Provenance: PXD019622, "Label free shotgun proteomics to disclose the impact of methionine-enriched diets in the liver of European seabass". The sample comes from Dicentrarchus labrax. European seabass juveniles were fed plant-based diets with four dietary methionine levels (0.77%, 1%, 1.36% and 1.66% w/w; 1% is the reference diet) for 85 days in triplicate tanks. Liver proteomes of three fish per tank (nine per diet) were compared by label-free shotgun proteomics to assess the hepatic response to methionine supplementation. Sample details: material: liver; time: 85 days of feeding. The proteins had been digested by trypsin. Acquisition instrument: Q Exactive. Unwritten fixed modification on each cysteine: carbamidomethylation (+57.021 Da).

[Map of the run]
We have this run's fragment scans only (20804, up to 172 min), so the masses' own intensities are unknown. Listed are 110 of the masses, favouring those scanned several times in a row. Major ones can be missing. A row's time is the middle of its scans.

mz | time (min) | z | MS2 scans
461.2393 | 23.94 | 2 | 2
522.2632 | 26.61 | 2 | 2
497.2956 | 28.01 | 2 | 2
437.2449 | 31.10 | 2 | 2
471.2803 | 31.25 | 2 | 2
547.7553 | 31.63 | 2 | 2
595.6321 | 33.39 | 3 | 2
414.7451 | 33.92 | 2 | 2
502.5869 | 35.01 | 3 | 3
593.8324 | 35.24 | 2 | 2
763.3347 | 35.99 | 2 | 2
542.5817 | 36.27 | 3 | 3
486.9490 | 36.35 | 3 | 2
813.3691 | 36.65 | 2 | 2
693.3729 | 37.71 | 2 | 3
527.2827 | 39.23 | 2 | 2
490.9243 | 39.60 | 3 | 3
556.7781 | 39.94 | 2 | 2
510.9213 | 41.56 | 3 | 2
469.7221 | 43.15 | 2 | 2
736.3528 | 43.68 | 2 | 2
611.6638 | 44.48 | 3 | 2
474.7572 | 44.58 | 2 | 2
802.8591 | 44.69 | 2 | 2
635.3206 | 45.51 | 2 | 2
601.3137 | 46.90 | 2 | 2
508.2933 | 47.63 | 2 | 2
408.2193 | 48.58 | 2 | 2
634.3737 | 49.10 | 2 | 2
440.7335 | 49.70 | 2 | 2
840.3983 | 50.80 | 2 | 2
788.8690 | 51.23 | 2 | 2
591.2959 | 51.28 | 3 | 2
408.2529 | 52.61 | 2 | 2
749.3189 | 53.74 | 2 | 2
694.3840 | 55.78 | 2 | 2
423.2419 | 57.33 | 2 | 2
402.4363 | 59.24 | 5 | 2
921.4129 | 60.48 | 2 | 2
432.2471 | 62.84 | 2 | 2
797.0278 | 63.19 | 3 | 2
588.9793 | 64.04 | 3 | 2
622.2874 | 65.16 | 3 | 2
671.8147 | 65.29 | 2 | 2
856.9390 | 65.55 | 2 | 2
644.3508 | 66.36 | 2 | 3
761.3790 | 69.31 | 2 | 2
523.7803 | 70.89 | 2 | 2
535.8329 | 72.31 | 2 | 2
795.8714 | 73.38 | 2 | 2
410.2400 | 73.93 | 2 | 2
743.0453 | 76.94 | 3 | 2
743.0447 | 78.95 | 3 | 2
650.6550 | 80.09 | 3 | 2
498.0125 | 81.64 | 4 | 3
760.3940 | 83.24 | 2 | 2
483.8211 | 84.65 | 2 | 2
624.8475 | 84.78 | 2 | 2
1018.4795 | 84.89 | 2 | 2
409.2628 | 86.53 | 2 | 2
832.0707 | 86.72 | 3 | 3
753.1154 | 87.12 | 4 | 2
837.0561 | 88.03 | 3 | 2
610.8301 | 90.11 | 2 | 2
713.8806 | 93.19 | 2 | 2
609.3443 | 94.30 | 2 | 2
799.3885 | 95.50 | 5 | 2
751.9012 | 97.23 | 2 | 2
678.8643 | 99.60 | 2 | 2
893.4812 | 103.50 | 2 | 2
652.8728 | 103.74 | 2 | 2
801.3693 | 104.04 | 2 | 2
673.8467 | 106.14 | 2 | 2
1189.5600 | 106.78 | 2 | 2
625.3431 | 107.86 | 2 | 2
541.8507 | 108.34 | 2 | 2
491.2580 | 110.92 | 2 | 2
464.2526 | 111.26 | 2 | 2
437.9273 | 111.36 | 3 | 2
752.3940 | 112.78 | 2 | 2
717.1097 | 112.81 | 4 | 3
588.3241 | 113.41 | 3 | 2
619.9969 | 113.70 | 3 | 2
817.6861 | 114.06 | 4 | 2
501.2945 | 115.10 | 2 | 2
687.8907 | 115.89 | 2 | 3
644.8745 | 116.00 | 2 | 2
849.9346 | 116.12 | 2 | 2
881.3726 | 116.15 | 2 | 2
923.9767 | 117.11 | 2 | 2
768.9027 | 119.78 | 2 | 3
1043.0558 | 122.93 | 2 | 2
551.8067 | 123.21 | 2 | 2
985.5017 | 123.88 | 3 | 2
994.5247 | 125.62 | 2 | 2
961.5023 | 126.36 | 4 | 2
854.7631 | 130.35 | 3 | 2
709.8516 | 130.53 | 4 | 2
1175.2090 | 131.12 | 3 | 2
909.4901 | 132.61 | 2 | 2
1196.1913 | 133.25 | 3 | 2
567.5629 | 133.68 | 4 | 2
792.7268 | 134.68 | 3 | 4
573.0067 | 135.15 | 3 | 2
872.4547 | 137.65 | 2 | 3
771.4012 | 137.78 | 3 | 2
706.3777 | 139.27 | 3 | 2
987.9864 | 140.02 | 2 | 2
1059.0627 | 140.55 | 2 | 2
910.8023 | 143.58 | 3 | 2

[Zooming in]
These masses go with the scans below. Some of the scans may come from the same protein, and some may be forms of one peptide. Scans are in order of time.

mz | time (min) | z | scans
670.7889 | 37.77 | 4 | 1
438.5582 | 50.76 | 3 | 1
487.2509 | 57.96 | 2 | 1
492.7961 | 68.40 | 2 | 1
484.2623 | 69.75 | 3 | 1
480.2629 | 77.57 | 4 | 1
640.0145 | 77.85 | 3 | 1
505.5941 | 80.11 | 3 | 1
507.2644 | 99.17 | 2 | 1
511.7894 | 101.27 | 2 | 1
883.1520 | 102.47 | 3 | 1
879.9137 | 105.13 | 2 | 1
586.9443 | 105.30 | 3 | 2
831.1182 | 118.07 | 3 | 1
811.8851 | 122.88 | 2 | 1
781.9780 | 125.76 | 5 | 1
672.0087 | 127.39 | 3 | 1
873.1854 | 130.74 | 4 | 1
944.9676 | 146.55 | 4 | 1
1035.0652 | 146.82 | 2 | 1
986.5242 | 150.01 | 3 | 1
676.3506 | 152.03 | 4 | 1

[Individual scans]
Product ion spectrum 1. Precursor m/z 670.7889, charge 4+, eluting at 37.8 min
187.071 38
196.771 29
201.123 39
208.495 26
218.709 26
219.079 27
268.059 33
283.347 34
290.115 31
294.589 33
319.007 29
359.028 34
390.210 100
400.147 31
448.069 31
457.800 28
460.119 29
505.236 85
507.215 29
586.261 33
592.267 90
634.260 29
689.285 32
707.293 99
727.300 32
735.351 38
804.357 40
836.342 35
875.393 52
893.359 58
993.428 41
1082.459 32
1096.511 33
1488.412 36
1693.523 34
Proposed peptide: KYSDAEIASSAHGGYSYGEDSDSGAR
Confidence: low
Protein: Alpha-adducin (add1, A0A8P4FZW2), if the peptide is right
Fragment matches:
ion	m/z
y4	390.210
y5 +D	505.236
y6 +S	592.267
y7 +D	707.293
y8 +E	836.342
y9 +G	893.359
y7-H2O	689.285
b16-NH3(2+)	804.357

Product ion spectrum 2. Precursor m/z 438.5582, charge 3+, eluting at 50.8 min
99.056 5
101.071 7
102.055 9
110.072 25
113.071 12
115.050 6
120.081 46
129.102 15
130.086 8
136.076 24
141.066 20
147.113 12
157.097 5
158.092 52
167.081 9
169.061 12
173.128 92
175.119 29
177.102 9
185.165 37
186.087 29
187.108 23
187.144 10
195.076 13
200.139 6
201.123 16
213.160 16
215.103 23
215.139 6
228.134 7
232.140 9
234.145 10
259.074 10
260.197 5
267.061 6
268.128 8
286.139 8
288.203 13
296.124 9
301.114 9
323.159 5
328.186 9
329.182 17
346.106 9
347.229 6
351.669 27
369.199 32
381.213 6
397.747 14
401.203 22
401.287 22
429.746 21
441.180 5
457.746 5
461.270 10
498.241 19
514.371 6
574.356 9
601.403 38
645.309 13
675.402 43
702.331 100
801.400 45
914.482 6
Proposed peptide: NADVIVGFEHGR
Confidence: very high
Protein: Bile salt export pump (LOC127378842, A0A8C4HBF1)
Fragment matches:
ion	m/z
y1 +R	175.119
y2 +G	232.140
y3 +H	369.199
y4 +E	498.241
y5 +F	645.309
y5(2+)	323.159
y6 +G	702.331
y6(2+)	351.669
y7 +V	801.400
y7(2+)	401.203
y8 +I	914.482
y8(2+)	457.746
b2 +NA	186.087
b3 +D	301.114
b2-NH3	169.061
a2	158.092
int. VG-CO	129.102
int. VG	157.097
int. VI-CO	185.165
int. DV-CO	187.108
int. VI	213.160
int. DV	215.103
int. ADV	286.139
int. DVI	328.186
immonium E	102.055
immonium H	110.072
immonium F	120.081

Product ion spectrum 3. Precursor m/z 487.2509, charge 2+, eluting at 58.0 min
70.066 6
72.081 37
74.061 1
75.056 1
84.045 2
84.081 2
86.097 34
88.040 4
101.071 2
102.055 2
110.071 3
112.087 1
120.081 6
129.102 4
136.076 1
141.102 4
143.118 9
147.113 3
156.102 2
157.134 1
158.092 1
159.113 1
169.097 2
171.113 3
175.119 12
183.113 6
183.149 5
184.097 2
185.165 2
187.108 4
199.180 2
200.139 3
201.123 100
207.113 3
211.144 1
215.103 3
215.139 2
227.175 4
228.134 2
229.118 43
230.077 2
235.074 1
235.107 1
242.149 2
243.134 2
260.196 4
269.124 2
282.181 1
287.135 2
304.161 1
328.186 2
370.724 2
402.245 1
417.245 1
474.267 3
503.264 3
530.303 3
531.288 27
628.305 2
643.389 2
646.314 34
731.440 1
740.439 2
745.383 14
Proposed peptide: DLVDGGLER
Confidence: very high
Protein: Epoxide hydrolase (ephx5, A0A8C4D8I4)
Fragment matches:
ion	m/z
y1 +R	175.119
y2 +E	304.161
y3 +L	417.245
y4 +G	474.267
y5 +G	531.288
y6 +D	646.314
y7 +V	745.383
b2 +DL	229.118
b3 +V	328.186
y1-NH3	158.092
y2-NH3	287.135
y6-H2O	628.305
a1	88.040
a2	201.123
int. GL-CO	143.118
int. GL	171.113
int. VD-CO	187.108
int. VD	215.103
int. LE-CO	215.139
int. GGL	228.134
int. DGG	230.077
int. LE	243.134
immonium V	72.081
immonium E-H2O	84.045
immonium L/I	86.097
immonium E	102.055
immonium R-NH3	112.087

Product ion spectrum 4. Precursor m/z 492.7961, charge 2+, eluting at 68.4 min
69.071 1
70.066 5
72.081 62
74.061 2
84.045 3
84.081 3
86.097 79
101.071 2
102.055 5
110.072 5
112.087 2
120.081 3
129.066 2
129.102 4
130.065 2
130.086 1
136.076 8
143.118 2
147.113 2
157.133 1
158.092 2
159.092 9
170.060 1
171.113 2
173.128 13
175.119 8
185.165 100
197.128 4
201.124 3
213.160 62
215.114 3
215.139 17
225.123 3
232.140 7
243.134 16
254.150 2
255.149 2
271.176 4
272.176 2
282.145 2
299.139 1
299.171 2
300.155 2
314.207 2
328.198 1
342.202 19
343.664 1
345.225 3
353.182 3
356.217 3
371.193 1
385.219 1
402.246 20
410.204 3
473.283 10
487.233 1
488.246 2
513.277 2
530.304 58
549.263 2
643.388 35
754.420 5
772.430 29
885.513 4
Proposed peptide: VLELGAGIGR
Confidence: very high
Protein: phosphoethanolamine N-methyltransferase (pmt, A0A8C4F0C1)
Fragment matches:
ion	m/z
y1 +R	175.119
y2 +G	232.140
y3 +I	345.225
y4 +G	402.246
y5 +A	473.283
y6 +G	530.304
y7 +L	643.388
y8 +E	772.430
y9 +L	885.513
b2 +VL	213.160
b3 +E	342.202
y1-NH3	158.092
y2-NH3	215.114
y3-NH3	328.198
y4-NH3	385.219
y6-NH3	513.277
y8-H2O	754.420
a2	185.165
a3	314.207
int. GA-CO	101.071
int. GA	129.066
int. LG-CO	143.118
int. LG	171.113
int. LE-CO	215.139
int. LE-H2O	225.123
int. LE	243.134
int. ELG-H2O	282.145
int. LGAG	299.171
int. ELG	300.155
int. LEL	356.217
int. ELGA	371.193
immonium V	72.081
immonium E-H2O	84.045
immonium L/I	86.097
immonium E	102.055
immonium R-NH3	112.087

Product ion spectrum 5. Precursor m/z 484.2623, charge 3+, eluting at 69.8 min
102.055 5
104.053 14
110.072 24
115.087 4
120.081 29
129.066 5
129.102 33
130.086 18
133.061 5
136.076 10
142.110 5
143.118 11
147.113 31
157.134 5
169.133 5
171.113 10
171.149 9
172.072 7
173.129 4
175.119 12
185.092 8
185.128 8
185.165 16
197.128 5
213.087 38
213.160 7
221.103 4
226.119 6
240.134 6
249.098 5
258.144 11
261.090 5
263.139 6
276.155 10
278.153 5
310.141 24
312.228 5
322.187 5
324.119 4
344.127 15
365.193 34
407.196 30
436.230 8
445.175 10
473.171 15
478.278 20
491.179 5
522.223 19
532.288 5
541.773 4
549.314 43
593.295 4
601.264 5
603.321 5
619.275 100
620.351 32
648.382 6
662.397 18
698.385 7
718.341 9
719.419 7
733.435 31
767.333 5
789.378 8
Proposed peptide: LNHIAIAVPDMEK
Confidence: very high
Protein: Methylmalonyl-CoA epimerase, mitochondrial (mcee, A0A8P4GB50)
Fragment matches:
ion	m/z
y1 +K	147.113
y2 +E	276.155
y3 +M	407.196
y4 +D	522.223
y5 +P	619.275
y5(2+)	310.141
y6 +V	718.341
y7 +A	789.378
b3 +LNH	365.193
b4 +I	478.278
b5 +A	549.314
b6 +I	662.397
b7 +A	733.435
y1-H2O	129.102
y1-NH3	130.086
y2-H2O	258.144
y5-H2O	601.264
y11-H2O(2+)	603.321
b5-NH3	532.288
int. AV-CO	143.118
int. IA-CO	157.134
int. VP-CO	169.133
int. AV	171.113
int. PD-CO	185.092
int. IA	185.128
int. VP	197.128
int. PD	213.087
int. ME	261.090
int. HIA	322.187
int. PDM	344.127
int. NHIA	436.230
int. PDME	473.171
immonium E	102.055
immonium M	104.053
immonium H	110.072

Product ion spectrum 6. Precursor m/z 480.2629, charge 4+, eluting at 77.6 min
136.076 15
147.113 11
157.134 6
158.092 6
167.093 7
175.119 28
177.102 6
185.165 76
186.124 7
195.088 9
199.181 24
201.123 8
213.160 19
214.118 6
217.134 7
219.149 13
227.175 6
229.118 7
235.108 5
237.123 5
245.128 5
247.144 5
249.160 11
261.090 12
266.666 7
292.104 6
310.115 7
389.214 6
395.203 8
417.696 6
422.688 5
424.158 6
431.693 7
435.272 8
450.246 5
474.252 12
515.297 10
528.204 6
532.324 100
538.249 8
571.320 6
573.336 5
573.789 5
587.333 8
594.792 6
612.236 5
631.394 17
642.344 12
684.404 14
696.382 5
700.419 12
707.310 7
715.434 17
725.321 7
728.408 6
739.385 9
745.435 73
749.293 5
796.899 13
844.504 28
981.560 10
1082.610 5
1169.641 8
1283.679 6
Proposed peptide: VLIDGHNSTHVNVPFLR
Confidence: very high
Protein: Bile salt export pump (LOC127378842, A0A8C4HBF1)
Fragment matches:
ion	m/z
y1 +R	175.119
y3 +FL	435.272
y4 +P	532.324
y4(2+)	266.666
y5 +V	631.394
y6 +N	745.435
y7 +V	844.504
y8 +H	981.560
y9 +T	1082.610
y10 +S	1169.641
y11 +N	1283.679
y11(2+)	642.344
y12(3+) +H	474.252
y13(2+) +G	739.385
y14(2+) +D	796.899
b2 +VL	213.160
y1-NH3	158.092
y4-NH3	515.297
y6-NH3	728.408
a2	185.165
int. GH-CO	167.093
int. VN-CO	186.124
int. GH	195.088
int. LI-CO	199.181
int. ID-CO	201.123
int. VN	214.118
int. PF-CO	217.134
int. LI	227.175
int. ID	229.118
int. PF	245.128
int. DGH	310.115
int. DGHN	424.158
int. HVNV	450.246

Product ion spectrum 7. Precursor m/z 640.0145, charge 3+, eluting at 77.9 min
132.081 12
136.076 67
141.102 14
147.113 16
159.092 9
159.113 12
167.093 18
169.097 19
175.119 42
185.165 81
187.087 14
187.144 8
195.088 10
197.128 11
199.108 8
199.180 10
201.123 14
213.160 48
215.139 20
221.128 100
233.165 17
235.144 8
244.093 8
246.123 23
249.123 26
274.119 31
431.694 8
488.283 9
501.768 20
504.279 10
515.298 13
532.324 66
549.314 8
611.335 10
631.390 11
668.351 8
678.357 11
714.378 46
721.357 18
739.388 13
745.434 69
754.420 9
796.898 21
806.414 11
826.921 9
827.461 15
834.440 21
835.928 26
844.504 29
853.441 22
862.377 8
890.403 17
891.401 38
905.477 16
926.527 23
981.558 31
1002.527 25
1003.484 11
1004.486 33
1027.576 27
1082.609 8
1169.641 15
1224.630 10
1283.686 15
Same neutral mass as scan 6, in a different charge state and at about the same time. Shared peaks include scan 6's y6, y7, y8, y9, y10, y11, y13(2+) and y14(2+).
Proposed peptide: VLIDGHNSTHVNVPFLR
Confidence: very high
Protein: Bile salt export pump (LOC127378842, A0A8C4HBF1)
Fragment matches:
ion	m/z
y1 +R	175.119
y4 +PFL	532.324
y5 +V	631.390
y6 +N	745.434
y7 +V	844.504
y8 +H	981.558
y9 +T	1082.609
y10 +S	1169.641
y11 +N	1283.686
y13(2+) +GH	739.388
y14(2+) +D	796.898
y15(2+) +I	853.441
b2 +VL	213.160
y4-NH3	515.298
a2	185.165

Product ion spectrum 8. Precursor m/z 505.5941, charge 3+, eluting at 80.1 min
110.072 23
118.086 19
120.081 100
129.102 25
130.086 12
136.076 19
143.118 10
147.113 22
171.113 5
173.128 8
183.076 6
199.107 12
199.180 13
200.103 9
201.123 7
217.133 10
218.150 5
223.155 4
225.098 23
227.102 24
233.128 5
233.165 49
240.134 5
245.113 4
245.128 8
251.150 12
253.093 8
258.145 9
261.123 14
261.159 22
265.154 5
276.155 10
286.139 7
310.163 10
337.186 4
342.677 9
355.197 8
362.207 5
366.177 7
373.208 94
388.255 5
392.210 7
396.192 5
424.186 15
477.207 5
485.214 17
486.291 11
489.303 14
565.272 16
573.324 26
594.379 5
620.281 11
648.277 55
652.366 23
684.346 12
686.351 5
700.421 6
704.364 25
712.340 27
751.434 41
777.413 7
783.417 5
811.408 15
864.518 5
Proposed peptide: AQLHDFVMSLPEK
Confidence: very high
Protein: Bile salt export pump (LOC127378842, A0A8C4HBF1)
Fragment matches:
ion	m/z
y1 +K	147.113
y2 +E	276.155
y3 +P	373.208
y4 +L	486.291
y5 +S	573.324
y6 +M	704.364
b2 +AQ	200.103
b5 +LHD	565.272
b6 +F	712.340
b7 +V	811.408
y1-H2O	129.102
y1-NH3	130.086
y2-H2O	258.145
y3-H2O	355.197
y6-H2O	686.351
b2-NH3	183.076
a6	684.346
a7	783.417
int. SL-CO	173.128
int. PE-CO	199.107
int. SL	201.123
int. LH-CO	223.155
int. HD-CO	225.098
int. PE	227.102
int. LH	251.150
int. HD	253.093
int. LHD	366.177
immonium H	110.072
immonium F	120.081

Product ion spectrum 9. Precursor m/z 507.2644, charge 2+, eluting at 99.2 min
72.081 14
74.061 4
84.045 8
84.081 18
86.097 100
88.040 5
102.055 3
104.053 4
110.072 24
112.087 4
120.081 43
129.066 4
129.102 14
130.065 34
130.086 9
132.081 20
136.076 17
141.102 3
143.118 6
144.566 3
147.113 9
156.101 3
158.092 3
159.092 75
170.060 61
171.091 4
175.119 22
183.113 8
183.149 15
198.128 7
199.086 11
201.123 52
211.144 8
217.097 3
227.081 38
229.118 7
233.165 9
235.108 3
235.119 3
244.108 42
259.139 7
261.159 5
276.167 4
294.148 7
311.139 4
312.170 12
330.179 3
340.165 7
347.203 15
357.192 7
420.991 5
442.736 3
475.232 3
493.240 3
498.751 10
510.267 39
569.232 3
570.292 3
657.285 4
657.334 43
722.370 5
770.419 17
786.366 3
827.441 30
Proposed peptide: WGLFYATR
Confidence: very high
Protein: phosphoethanolamine N-methyltransferase (pmt, A0A8C4F0C1)
Fragment matches:
ion	m/z
y1 +R	175.119
y2 +T	276.167
y3 +A	347.203
y4 +Y	510.267
y5 +F	657.334
y6 +L	770.419
y7 +G	827.441
b2 +WG	244.108
b3 +L	357.192
y1-NH3	158.092
y2-NH3	259.139
y3-NH3	330.179
y4-NH3	493.240
precursor-NH3(2+)	498.751
int. LF-CO	233.165
int. YA	235.108
int. LF	261.159
int. FY	311.139
immonium T	74.061
immonium L/I	86.097
immonium R-NH3	112.087
immonium F	120.081
immonium Y	136.076
immonium W	159.092

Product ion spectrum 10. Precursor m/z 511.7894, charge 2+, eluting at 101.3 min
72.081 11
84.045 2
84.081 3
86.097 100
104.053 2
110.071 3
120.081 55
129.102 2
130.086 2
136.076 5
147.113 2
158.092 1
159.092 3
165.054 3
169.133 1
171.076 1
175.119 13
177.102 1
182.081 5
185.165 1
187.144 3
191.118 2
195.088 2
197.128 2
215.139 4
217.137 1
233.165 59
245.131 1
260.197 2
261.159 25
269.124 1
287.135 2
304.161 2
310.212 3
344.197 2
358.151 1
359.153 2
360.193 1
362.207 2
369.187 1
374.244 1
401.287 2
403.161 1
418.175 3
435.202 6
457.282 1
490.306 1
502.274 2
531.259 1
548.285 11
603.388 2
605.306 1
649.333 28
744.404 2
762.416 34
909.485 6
Proposed peptide: IFLTLMER
Confidence: very high
Protein: Epoxide hydrolase (ephx5, A0A8C4D8I4)
Fragment matches:
ion	m/z
y1 +R	175.119
y2 +E	304.161
y3 +M	435.202
y4 +L	548.285
y5 +T	649.333
y6 +L	762.416
y7 +F	909.485
b2 +IF	261.159
b3 +L	374.244
y1-NH3	158.092
y2-NH3	287.135
y3-NH3	418.175
y4-NH3	531.259
y6-H2O	744.404
b4-H2O	457.282
a2	233.165
int. LT-CO	187.144
int. LT-H2O	197.128
int. LT	215.139
int. LM-CO	217.137
int. LM	245.131
int. FLT-H2O	344.197
int. FLT	362.207
immonium E-H2O	84.045
immonium L/I	86.097
immonium M	104.053
immonium F	120.081

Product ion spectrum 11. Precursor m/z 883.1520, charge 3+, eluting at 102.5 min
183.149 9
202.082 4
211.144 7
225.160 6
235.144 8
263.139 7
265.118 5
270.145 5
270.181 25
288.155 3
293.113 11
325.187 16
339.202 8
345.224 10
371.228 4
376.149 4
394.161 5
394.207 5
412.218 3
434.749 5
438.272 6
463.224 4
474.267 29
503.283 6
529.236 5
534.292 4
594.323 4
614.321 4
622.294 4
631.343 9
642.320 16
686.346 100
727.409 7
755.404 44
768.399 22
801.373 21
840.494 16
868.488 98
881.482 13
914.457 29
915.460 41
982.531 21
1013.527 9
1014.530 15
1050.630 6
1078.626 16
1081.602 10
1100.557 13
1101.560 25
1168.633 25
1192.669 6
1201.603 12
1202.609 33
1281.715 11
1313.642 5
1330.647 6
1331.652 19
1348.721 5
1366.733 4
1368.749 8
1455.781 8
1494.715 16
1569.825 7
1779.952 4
Proposed peptide: RNEELILPINSSLSVTLHQDQLK
Confidence: very high
Protein: Diphosphomevalonate decarboxylase (mvda, A0A8P4KAE7)
Fragment matches:
ion	m/z
y4	503.283
y5 +Q	631.343
y6 +H	768.399
y7 +L	881.482
y8 +T	982.531
y9 +V	1081.602
y10 +S	1168.633
y11 +L	1281.715
y12 +S	1368.749
y13 +S	1455.781
y14 +N	1569.825
y16 +PI	1779.952
b4	529.236
b5 +L	642.320
b6 +I	755.404
b7 +L	868.488
b7(2+)	434.749
b9 +PI	1078.626
b10 +N	1192.669
b12 +SS	1366.733
y3-NH3	371.228
b8-H2O(2+)	474.267
b12-H2O	1348.721
a6	727.409
a7	840.494
a9	1050.630
int. LP-CO	183.149
int. NS	202.082
int. LP	211.144
int. SSL-H2O	270.145
int. SSL	288.155
int. PIN	325.187
int. PINS	412.218
int. LPIN	438.272

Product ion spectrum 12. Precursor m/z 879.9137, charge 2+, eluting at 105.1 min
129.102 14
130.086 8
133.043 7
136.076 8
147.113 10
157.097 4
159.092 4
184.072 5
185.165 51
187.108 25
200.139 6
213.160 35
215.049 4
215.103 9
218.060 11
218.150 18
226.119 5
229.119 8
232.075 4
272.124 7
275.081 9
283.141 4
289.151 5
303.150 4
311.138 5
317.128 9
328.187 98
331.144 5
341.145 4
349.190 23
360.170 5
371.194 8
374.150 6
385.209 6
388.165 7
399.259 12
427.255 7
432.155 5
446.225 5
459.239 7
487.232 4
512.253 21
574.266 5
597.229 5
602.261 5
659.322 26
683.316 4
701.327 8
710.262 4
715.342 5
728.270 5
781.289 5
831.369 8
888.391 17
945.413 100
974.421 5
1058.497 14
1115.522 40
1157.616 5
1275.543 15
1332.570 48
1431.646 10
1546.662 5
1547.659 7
Proposed peptide: VLDVGCGIGGGDFYMAK
Confidence: very high
Protein: phosphoethanolamine N-methyltransferase (pmt, A0A8C4F0C1)
Fragment matches:
ion	m/z
y1 +K	147.113
y2 +A	218.150
y3 +M	349.190
y4 +Y	512.253
y5 +F	659.322
y7 +GD	831.369
y8 +G	888.391
y9 +G	945.413
y10 +I	1058.497
y11 +G	1115.522
y12 +C	1275.543
y13 +G	1332.570
y14 +V	1431.646
y15 +D	1546.662
b2 +VL	213.160
b3 +D	328.187
b4 +V	427.255
b7 +GCG	701.327
y1-H2O	129.102
y1-NH3	130.086
y2-H2O	200.139
b7-H2O	683.316
a2	185.165
a4	399.259
int. VG	157.097
int. DV-CO	187.108
int. DV	215.103
int. GC	218.060
int. LD	229.119
int. DVG	272.124
int. GCG	275.081
int. FY-CO	283.141
int. FY	311.138
int. VGC	317.128
int. CGI	331.144
int. VGCG	374.150
int. LDVG	385.209
int. GCGI	388.165
int. DVGC	432.155
immonium C(cam)	133.043
immonium Y	136.076
y15 iso1	1547.659

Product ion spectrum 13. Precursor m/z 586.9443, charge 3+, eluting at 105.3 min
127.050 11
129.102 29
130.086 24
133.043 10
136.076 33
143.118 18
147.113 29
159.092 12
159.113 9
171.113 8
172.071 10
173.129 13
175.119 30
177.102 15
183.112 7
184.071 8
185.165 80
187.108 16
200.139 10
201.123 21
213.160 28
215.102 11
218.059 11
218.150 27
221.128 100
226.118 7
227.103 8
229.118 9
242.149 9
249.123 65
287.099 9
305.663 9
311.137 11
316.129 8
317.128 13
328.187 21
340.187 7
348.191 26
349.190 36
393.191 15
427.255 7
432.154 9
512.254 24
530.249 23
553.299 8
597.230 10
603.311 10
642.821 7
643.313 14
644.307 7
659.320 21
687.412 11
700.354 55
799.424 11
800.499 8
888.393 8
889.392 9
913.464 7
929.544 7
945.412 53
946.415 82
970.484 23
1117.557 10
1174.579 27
Same neutral mass as scan 12, at another charge and at about the same time. Recurring here: scan 12's b4, y1, y2, y3, y4, y5, y8 and y9.
Proposed peptide: VLDVGCGIGGGDFYMAK
Confidence: very high
Protein: phosphoethanolamine N-methyltransferase (pmt, A0A8C4F0C1)
Fragment matches:
ion	m/z
y1 +K	147.113
y2 +A	218.150
y3 +M	349.190
y4 +Y	512.254
y5 +F	659.320
y8 +GGD	888.393
y9 +G	945.412
b2 +VL	213.160
b3 +D	328.187
b4 +V	427.255
b6 +GC	644.307
y1-H2O	129.102
y1-NH3	130.086
y2-H2O	200.139
y2-NH3	201.123
a2	185.165
int. GGG	172.071
int. GGGD	287.099
int. VGC	317.128
int. DVGC	432.154
immonium C(cam)	133.043
immonium Y	136.076
y8 iso1	889.392

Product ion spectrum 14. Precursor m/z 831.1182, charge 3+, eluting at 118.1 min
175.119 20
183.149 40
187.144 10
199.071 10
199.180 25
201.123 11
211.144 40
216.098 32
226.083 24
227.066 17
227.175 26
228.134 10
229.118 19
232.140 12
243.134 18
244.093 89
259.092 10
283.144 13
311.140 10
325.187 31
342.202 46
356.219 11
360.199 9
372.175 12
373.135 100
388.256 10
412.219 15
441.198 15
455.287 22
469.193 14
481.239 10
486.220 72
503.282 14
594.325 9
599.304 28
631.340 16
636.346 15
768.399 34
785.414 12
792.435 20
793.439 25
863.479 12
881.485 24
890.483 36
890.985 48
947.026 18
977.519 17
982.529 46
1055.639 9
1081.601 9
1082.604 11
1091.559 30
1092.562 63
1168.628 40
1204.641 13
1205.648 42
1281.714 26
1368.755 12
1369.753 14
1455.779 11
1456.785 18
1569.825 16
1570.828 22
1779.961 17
Relative to scan 11, the neutral mass is about 156.10 Da lighter. The peaks in common include scan 11's y8, y9, y10, y11, y12, y13, y14 and y16. Moved by the same mass: scan 11's b4 to 373.135 (b3 here), b5 to 486.220 (b4 here), b6 to 599.304 (b5 here).
Proposed peptide: NEELILPINSSLSVTLHQDQLK
Confidence: very high
Protein: Diphosphomevalonate decarboxylase (mvda, A0A8P4KAE7)
Fragment matches:
ion	m/z
y3 +QLK	388.256
y4 +D	503.282
y5 +Q	631.340
y6 +H	768.399
y7 +L	881.485
y8 +T	982.529
y9 +V	1081.601
y10 +S	1168.628
y11 +L	1281.714
y12 +S	1368.755
y13 +S	1455.779
y14 +N	1569.825
y14(2+)	785.414
y16 +PI	1779.961
y16(2+)	890.483
y17(2+) +L	947.026
b2 +NE	244.093
b3 +E	373.135
b4 +L	486.220
b5 +I	599.304
y7-H2O	863.479
b2-H2O	226.083
b2-NH3	227.066
b4-NH3	469.193
a2	216.098
int. LP-CO	183.149
int. LI-CO	199.180
int. SL	201.123
int. LP	211.144
int. LI	227.175
int. IN	228.134
int. EL	243.134
int. EE	259.092
int. PIN	325.187
int. ELI	356.219
int. EEL	372.175
int. PINS	412.219
y16(2+) iso1	890.985
y9 iso1	1082.604
y12 iso1	1369.753
y13 iso1	1456.785
y14 iso1	1570.828

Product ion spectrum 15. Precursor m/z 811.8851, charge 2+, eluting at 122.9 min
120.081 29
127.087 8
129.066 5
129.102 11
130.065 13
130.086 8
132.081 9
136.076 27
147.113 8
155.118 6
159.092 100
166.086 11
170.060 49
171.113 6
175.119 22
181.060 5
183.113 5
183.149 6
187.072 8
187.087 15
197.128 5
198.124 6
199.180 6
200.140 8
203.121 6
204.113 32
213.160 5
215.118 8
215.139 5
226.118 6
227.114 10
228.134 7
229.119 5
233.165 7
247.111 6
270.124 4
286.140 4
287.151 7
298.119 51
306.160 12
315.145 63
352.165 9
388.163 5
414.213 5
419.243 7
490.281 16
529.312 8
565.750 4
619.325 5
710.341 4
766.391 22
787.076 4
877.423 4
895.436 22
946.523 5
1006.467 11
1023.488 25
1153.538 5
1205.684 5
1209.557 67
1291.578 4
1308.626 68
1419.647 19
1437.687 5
Proposed peptide: WQVGEQEFEALMR
Confidence: very high
Protein: Alpha-adducin (add1, A0A8P4FZW2)
Fragment matches:
ion	m/z
y1 +R	175.119
y2 +M	306.160
y3 +L	419.243
y4 +A	490.281
y5 +E	619.325
y6 +F	766.391
y7 +E	895.436
y8 +Q	1023.488
y10 +GE	1209.557
y11 +V	1308.626
b2 +WQ	315.145
b3 +V	414.213
y7-H2O	877.423
y8-NH3	1006.467
y12-NH3	1419.647
b2-NH3	298.119
a2	287.151
int. GE	187.072
int. QV-CO	200.140
int. QV	228.134
int. VGE	286.140
immonium F	120.081
immonium W	159.092

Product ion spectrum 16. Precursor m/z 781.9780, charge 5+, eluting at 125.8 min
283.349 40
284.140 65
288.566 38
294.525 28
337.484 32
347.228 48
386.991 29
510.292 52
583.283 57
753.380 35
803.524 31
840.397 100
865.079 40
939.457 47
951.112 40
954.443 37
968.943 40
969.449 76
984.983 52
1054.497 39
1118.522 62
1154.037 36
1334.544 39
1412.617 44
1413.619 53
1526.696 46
Proposed peptide: GAEEGPWLVVNYGNLAWLHHHLGEQEESQDYLSK
Confidence: high
Protein: Interferon-induced protein with tetratricopeptide repeats 1-like (A0A8C4E7B8)
Fragment matches:
ion	m/z
y3 +LSK	347.228
y4 +Y	510.292
y6 +QD	753.380
y8 +ES	969.449
y12	1412.617
y16(2+)	968.943
y18(2+) +WL	1118.522
y19(2+) +A	1154.037
b8	840.397
b9 +V	939.457
int. PW	284.140
y12 iso1	1413.619

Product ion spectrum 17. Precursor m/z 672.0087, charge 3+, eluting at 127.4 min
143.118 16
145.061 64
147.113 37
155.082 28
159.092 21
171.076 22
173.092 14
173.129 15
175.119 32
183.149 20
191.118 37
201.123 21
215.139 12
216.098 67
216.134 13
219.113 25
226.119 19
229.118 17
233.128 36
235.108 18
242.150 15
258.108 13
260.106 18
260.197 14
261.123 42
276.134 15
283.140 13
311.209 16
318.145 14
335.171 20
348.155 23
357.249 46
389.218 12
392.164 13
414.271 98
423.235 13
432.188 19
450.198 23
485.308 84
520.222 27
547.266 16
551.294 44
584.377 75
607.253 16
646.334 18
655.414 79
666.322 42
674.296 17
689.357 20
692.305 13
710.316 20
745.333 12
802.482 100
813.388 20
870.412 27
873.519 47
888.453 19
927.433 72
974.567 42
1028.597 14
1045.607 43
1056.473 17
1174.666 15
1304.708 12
Proposed peptide: SGAFSPYMQATAFAVAGPLK
Confidence: very high
Protein: Cytochrome b-c1 complex subunit Rieske, mitochondrial (uqcrfs1, A0A8C4HR65)
Fragment matches:
ion	m/z
y1 +K	147.113
y2 +L	260.197
y3 +P	357.249
y4 +G	414.271
y5 +A	485.308
y6 +V	584.377
y7 +A	655.414
y8 +F	802.482
y9 +A	873.519
y10 +T	974.567
y11 +A	1045.607
y13 +MQ	1304.708
b2 +SG	145.061
b3 +A	216.098
b5 +FS	450.198
b7 +PY	710.316
b5-H2O	432.188
b7-H2O	692.305
int. GP	155.082
int. AT	173.092
int. AF-CO	191.118
int. AF	219.113
int. AGP	226.119
int. PY-CO	233.128
int. FS	235.108
int. AVA	242.150
int. MQ	260.106
int. PY	261.123
int. GAF	276.134
int. SPY	348.155
int. AFAV	389.218
int. PYM	392.164
int. PYMQ	520.222

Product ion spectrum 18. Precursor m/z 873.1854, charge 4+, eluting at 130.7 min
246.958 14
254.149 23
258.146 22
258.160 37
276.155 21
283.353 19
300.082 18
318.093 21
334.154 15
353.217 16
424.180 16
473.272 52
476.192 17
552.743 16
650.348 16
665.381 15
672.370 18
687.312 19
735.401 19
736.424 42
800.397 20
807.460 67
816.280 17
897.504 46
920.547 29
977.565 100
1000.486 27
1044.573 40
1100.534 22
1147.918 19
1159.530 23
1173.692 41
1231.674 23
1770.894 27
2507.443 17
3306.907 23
Proposed peptide: ESGYLHIQATKPDTAGCGLN(+0.98)DSPVGLAAYILEK
Confidence: moderate
Next best: ESGYLHIQATKPDTAGCGLNDSPVGLAAYILEK picked at isotope +1 (very low)
The extra dalton could be deamidation or an isotope peak.
Protein: Epoxide hydrolase (ephx5, A0A8C4D8I4)
Fragment matches, assuming the first:
ion	m/z
y2 +EK	276.155
y5 +YIL	665.381
y6 +A	736.424
y7 +A	807.460
y8 +L	920.547
y9 +G	977.565
y11 +PV	1173.692
b6	687.312
b7 +I	800.397
b10 +QAT	1100.534
b19(2+)	1000.486
y2-H2O	258.146
int. PVG	254.149
int. N(+0.98)DS-H2O	300.082
int. N(+0.98)DS	318.093

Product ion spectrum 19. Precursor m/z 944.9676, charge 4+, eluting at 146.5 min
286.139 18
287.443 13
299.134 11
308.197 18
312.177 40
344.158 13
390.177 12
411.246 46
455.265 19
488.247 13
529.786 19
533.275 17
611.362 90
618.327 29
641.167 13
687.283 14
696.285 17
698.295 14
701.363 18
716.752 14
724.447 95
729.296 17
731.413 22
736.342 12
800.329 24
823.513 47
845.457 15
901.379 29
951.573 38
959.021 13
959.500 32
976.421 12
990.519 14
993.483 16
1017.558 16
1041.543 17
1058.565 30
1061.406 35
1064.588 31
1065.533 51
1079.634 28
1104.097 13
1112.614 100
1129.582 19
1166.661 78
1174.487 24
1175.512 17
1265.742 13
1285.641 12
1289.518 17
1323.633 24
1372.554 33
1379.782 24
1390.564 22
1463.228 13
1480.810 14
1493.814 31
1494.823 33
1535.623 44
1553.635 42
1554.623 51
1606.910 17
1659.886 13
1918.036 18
Proposed peptide: DSNQFHATCLDTYPPIFYLNNVSQQVISLVHR
Confidence: very high
Protein: Diphosphomevalonate decarboxylase (mvda, A0A8P4KAE7)
Fragment matches:
ion	m/z
y2 +HR	312.177
y3 +V	411.246
y5 +SL	611.362
y6 +I	724.447
y7 +V	823.513
y8 +Q	951.573
y9 +Q	1079.634
y10 +S	1166.661
y11 +V	1265.742
y12 +N	1379.782
y13 +N	1493.814
y14 +L	1606.910
y16(2+) +FY	959.021
y19(2+) +PPI	1112.614
y24(3+)	959.500
b6	729.296
b7 +A	800.329
b8 +T	901.379
b9 +C	1061.406
b10 +L	1174.487
b11 +D	1289.518
b12 +T	1390.564
b13 +Y	1553.635
y19-NH3(2+)	1104.097
b12-H2O	1372.554
b12-NH3(2+)	687.283
b13-H2O	1535.623
int. PPI	308.197
int. SQQ	344.158
int. NQF	390.177
int. PPIF	455.265
int. PPIFY	618.327
int. PPIFYL	731.413
y13 iso1	1494.823

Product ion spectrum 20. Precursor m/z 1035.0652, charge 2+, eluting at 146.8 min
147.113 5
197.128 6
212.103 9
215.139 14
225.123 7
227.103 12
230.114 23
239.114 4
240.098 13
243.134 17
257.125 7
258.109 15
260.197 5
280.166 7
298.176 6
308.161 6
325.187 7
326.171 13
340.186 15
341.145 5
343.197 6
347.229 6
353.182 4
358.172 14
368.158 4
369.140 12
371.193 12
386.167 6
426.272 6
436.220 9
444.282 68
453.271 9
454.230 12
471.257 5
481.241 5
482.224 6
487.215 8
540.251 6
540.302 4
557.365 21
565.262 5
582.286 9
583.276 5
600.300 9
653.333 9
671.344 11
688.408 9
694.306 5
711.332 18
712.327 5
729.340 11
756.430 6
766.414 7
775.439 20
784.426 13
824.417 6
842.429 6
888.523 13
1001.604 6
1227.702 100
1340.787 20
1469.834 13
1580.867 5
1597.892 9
Proposed peptide: ELTQQELPEILSMLPSLK
Confidence: very high
Protein: phosphoethanolamine N-methyltransferase (pmt, A0A8C4F0C1)
Fragment matches:
ion	m/z
y1 +K	147.113
y2 +L	260.197
y3 +S	347.229
y4 +P	444.282
y5 +L	557.365
y6 +M	688.408
y7 +S	775.439
y8 +L	888.523
y9 +I	1001.604
y11 +PE	1227.702
y12 +L	1340.787
y13 +E	1469.834
y14 +Q	1597.892
b2 +EL	243.134
b5 +TQQ	600.300
b6 +E	729.340
b7 +L	842.429
y4-H2O	426.272
y14-NH3	1580.867
b2-H2O	225.123
b3-H2O	326.171
b4-H2O	454.230
b5-H2O	582.286
b5-NH3	583.276
b6-H2O	711.332
b7-H2O	824.417
a2	215.139
int. TQ-H2O	212.103
int. PE	227.103
int. TQ	230.114
int. QE-H2O	240.098
int. QQ	257.125
int. QE	258.109
int. LPS-H2O	280.166
int. LPS	298.176
int. LTQ-H2O	325.187
int. ELP	340.186
int. LTQ	343.197
int. QEL-H2O	353.182
int. TQQ	358.172
int. QQE-H2O	368.158
int. QEL	371.193
int. QQE	386.167
int. LPEI	453.271
int. LTQQ	471.257
int. TQQE	487.215
int. PEILS	540.302
int. PEILSM	671.344

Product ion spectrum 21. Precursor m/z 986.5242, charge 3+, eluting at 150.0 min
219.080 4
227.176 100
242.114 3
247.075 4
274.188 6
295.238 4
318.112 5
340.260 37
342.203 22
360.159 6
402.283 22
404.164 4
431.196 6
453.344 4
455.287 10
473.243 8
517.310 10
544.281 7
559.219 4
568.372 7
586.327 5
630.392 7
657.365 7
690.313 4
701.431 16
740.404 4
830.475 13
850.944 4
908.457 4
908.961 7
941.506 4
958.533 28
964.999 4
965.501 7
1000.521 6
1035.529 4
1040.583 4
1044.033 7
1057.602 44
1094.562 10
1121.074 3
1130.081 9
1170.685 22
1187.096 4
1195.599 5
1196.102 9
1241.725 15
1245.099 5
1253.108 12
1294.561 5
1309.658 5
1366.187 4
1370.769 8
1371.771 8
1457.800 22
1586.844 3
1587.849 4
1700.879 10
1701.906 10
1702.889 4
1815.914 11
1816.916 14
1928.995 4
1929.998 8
Proposed peptide: ILLLDMATSALDNESEAIVQEALDKVR
Confidence: very high
Protein: Bile salt export pump (LOC127378842, A0A8C4HBF1)
Fragment matches:
ion	m/z
y2 +VR	274.188
y3 +K	402.283
y4 +D	517.310
y5 +L	630.392
y6 +A	701.431
y7 +E	830.475
y9 +VQ	1057.602
y10 +I	1170.685
y11 +A	1241.725
y12 +E	1370.769
y13 +S	1457.800
y14 +E	1586.844
y15 +N	1700.879
y15(2+)	850.944
y16 +D	1815.914
y16(2+)	908.457
y17 +L	1928.995
y17(2+)	964.999
y18(2+) +A	1000.521
y19(2+) +S	1044.033
y20(2+) +T	1094.562
y21(2+) +A	1130.081
y22(2+) +M	1195.599
y23(2+) +D	1253.108
y24(2+) +L	1309.658
y25(2+) +L	1366.187
b2 +IL	227.176
b3 +L	340.260
b4 +L	453.344
b5 +D	568.372
b9	958.533
y8-NH3	941.506
y9-NH3	1040.583
y19-NH3(2+)	1035.529
y21-H2O(2+)	1121.074
y22-NH3(2+)	1187.096
int. DM-CO	219.080
int. DM	247.075
int. DMA	318.112
int. LLD	342.203
int. LDM	360.159
int. LDMA	431.196
int. LLLD	455.287
int. LLDM	473.243
y16(2+) iso1	908.961
y17(2+) iso1	965.501
y22(2+) iso1	1196.102
y12 iso1	1371.771
y14 iso1	1587.849
y16 iso1	1816.916
y17 iso1	1929.998

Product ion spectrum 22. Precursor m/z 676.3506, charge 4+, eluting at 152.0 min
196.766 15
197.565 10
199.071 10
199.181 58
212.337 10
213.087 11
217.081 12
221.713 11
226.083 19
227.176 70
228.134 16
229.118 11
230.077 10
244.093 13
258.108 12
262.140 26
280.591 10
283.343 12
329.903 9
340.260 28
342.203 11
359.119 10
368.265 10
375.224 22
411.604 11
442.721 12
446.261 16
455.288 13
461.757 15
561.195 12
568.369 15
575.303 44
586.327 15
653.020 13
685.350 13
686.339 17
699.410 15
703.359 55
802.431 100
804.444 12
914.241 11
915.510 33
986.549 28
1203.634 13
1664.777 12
Against scan 21, this peptide measures about 255.18 Da lighter. Shared peaks include that scan's b2, b3 and b5. Moved by the same mass: that scan's y4 to 262.140 (y2 here), y5 to 375.224 (y3 here), y6 to 446.261 (y4 here), y7 to 575.303 (y5 here), y9 to 802.431 (y7 here).
Proposed peptide: ILLLDMATSALDNESEAIVQEALDK
Confidence: very high
Protein: Bile salt export pump (LOC127378842, A0A8C4HBF1)
Fragment matches:
ion	m/z
y2 +DK	262.140
y3 +L	375.224
y4 +A	446.261
y5 +E	575.303
y6 +Q	703.359
y7 +V	802.431
y8 +I	915.510
y9 +A	986.549
b2 +IL	227.176
b3 +L	340.260
b5 +LD	568.369
b6 +M	699.410
y6-H2O	685.350
y6-NH3	686.339
a2	199.181
int. ES-H2O	199.071
int. ES	217.081
int. NE-H2O	226.083
int. VQ	228.134
int. LD	229.118
int. DN	230.077
int. NE	244.093
int. QE	258.108
int. LLD	342.203
int. DNE	359.119
int. LLLD	455.288

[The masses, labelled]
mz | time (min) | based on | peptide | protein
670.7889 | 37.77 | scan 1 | KYSDAEIASSAHGGYSYGEDSDSGAR (uncertain) | add1, if the peptide is right
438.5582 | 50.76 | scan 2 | NADVIVGFEHGR | Bile salt export pump (A0A8C4HBF1)
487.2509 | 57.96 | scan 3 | DLVDGGLER | ephx5
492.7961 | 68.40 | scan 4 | VLELGAGIGR | pmt
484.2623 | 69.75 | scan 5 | LNHIAIAVPDMEK | mcee
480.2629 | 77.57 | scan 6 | VLIDGHNSTHVNVPFLR | Bile salt export pump (A0A8C4HBF1)
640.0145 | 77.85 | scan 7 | VLIDGHNSTHVNVPFLR | Bile salt export pump (A0A8C4HBF1)
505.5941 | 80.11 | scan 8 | AQLHDFVMSLPEK | Bile salt export pump (A0A8C4HBF1)
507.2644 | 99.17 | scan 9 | WGLFYATR | pmt
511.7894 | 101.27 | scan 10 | IFLTLMER | ephx5
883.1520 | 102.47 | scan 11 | RNEELILPINSSLSVTLHQDQLK | mvda
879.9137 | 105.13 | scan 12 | VLDVGCGIGGGDFYMAK | pmt
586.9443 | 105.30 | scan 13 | VLDVGCGIGGGDFYMAK | pmt
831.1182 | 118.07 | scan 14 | NEELILPINSSLSVTLHQDQLK | mvda
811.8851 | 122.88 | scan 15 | WQVGEQEFEALMR | add1
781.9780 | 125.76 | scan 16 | GAEEGPWLVVNYGNLAWLHHHLGEQEESQDYLSK | Interferon-induced protein with tetratricopeptide repeats 1-like (A0A8C4E7B8)
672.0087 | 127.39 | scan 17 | SGAFSPYMQATAFAVAGPLK | uqcrfs1
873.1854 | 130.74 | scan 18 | ESGYLHIQATKPDTAGCGLN(+0.98)DSPVGLAAYILEK (uncertain) | ephx5
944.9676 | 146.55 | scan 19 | DSNQFHATCLDTYPPIFYLNNVSQQVISLVHR | mvda
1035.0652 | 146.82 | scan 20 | ELTQQELPEILSMLPSLK | pmt
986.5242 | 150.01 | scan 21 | ILLLDMATSALDNESEAIVQEALDKVR | Bile salt export pump (A0A8C4HBF1)
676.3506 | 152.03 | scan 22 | ILLLDMATSALDNESEAIVQEALDK | Bile salt export pump (A0A8C4HBF1)

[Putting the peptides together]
- Scans 2, 6, 7, 8, 21 and 22: 5 peptides of Bile salt export pump (LOC127378842, A0A8C4HBF1). These scans cover residues 612-638, 655-666, 1180-1196 and 1238-1250 of its 1364 residues.
- Scans 3, 10 and 18: 3 peptides of Epoxide hydrolase (ephx5, A0A8C4D8I4). These scans cover residues 220-227, 310-342 and 353-361 of its 469 residues.
- Scans 4, 9, 12, 13 and 20: 4 peptides of phosphoethanolamine N-methyltransferase (pmt, A0A8C4F0C1). These scans cover residues 36-53, 57-66, 290-306 and 488-495 of its 496 residues.
- Scans 11, 14 and 19: 3 peptides of Diphosphomevalonate decarboxylase (mvda, A0A8P4KAE7). These scans cover residues 33-55 and 265-296 of its 406 residues.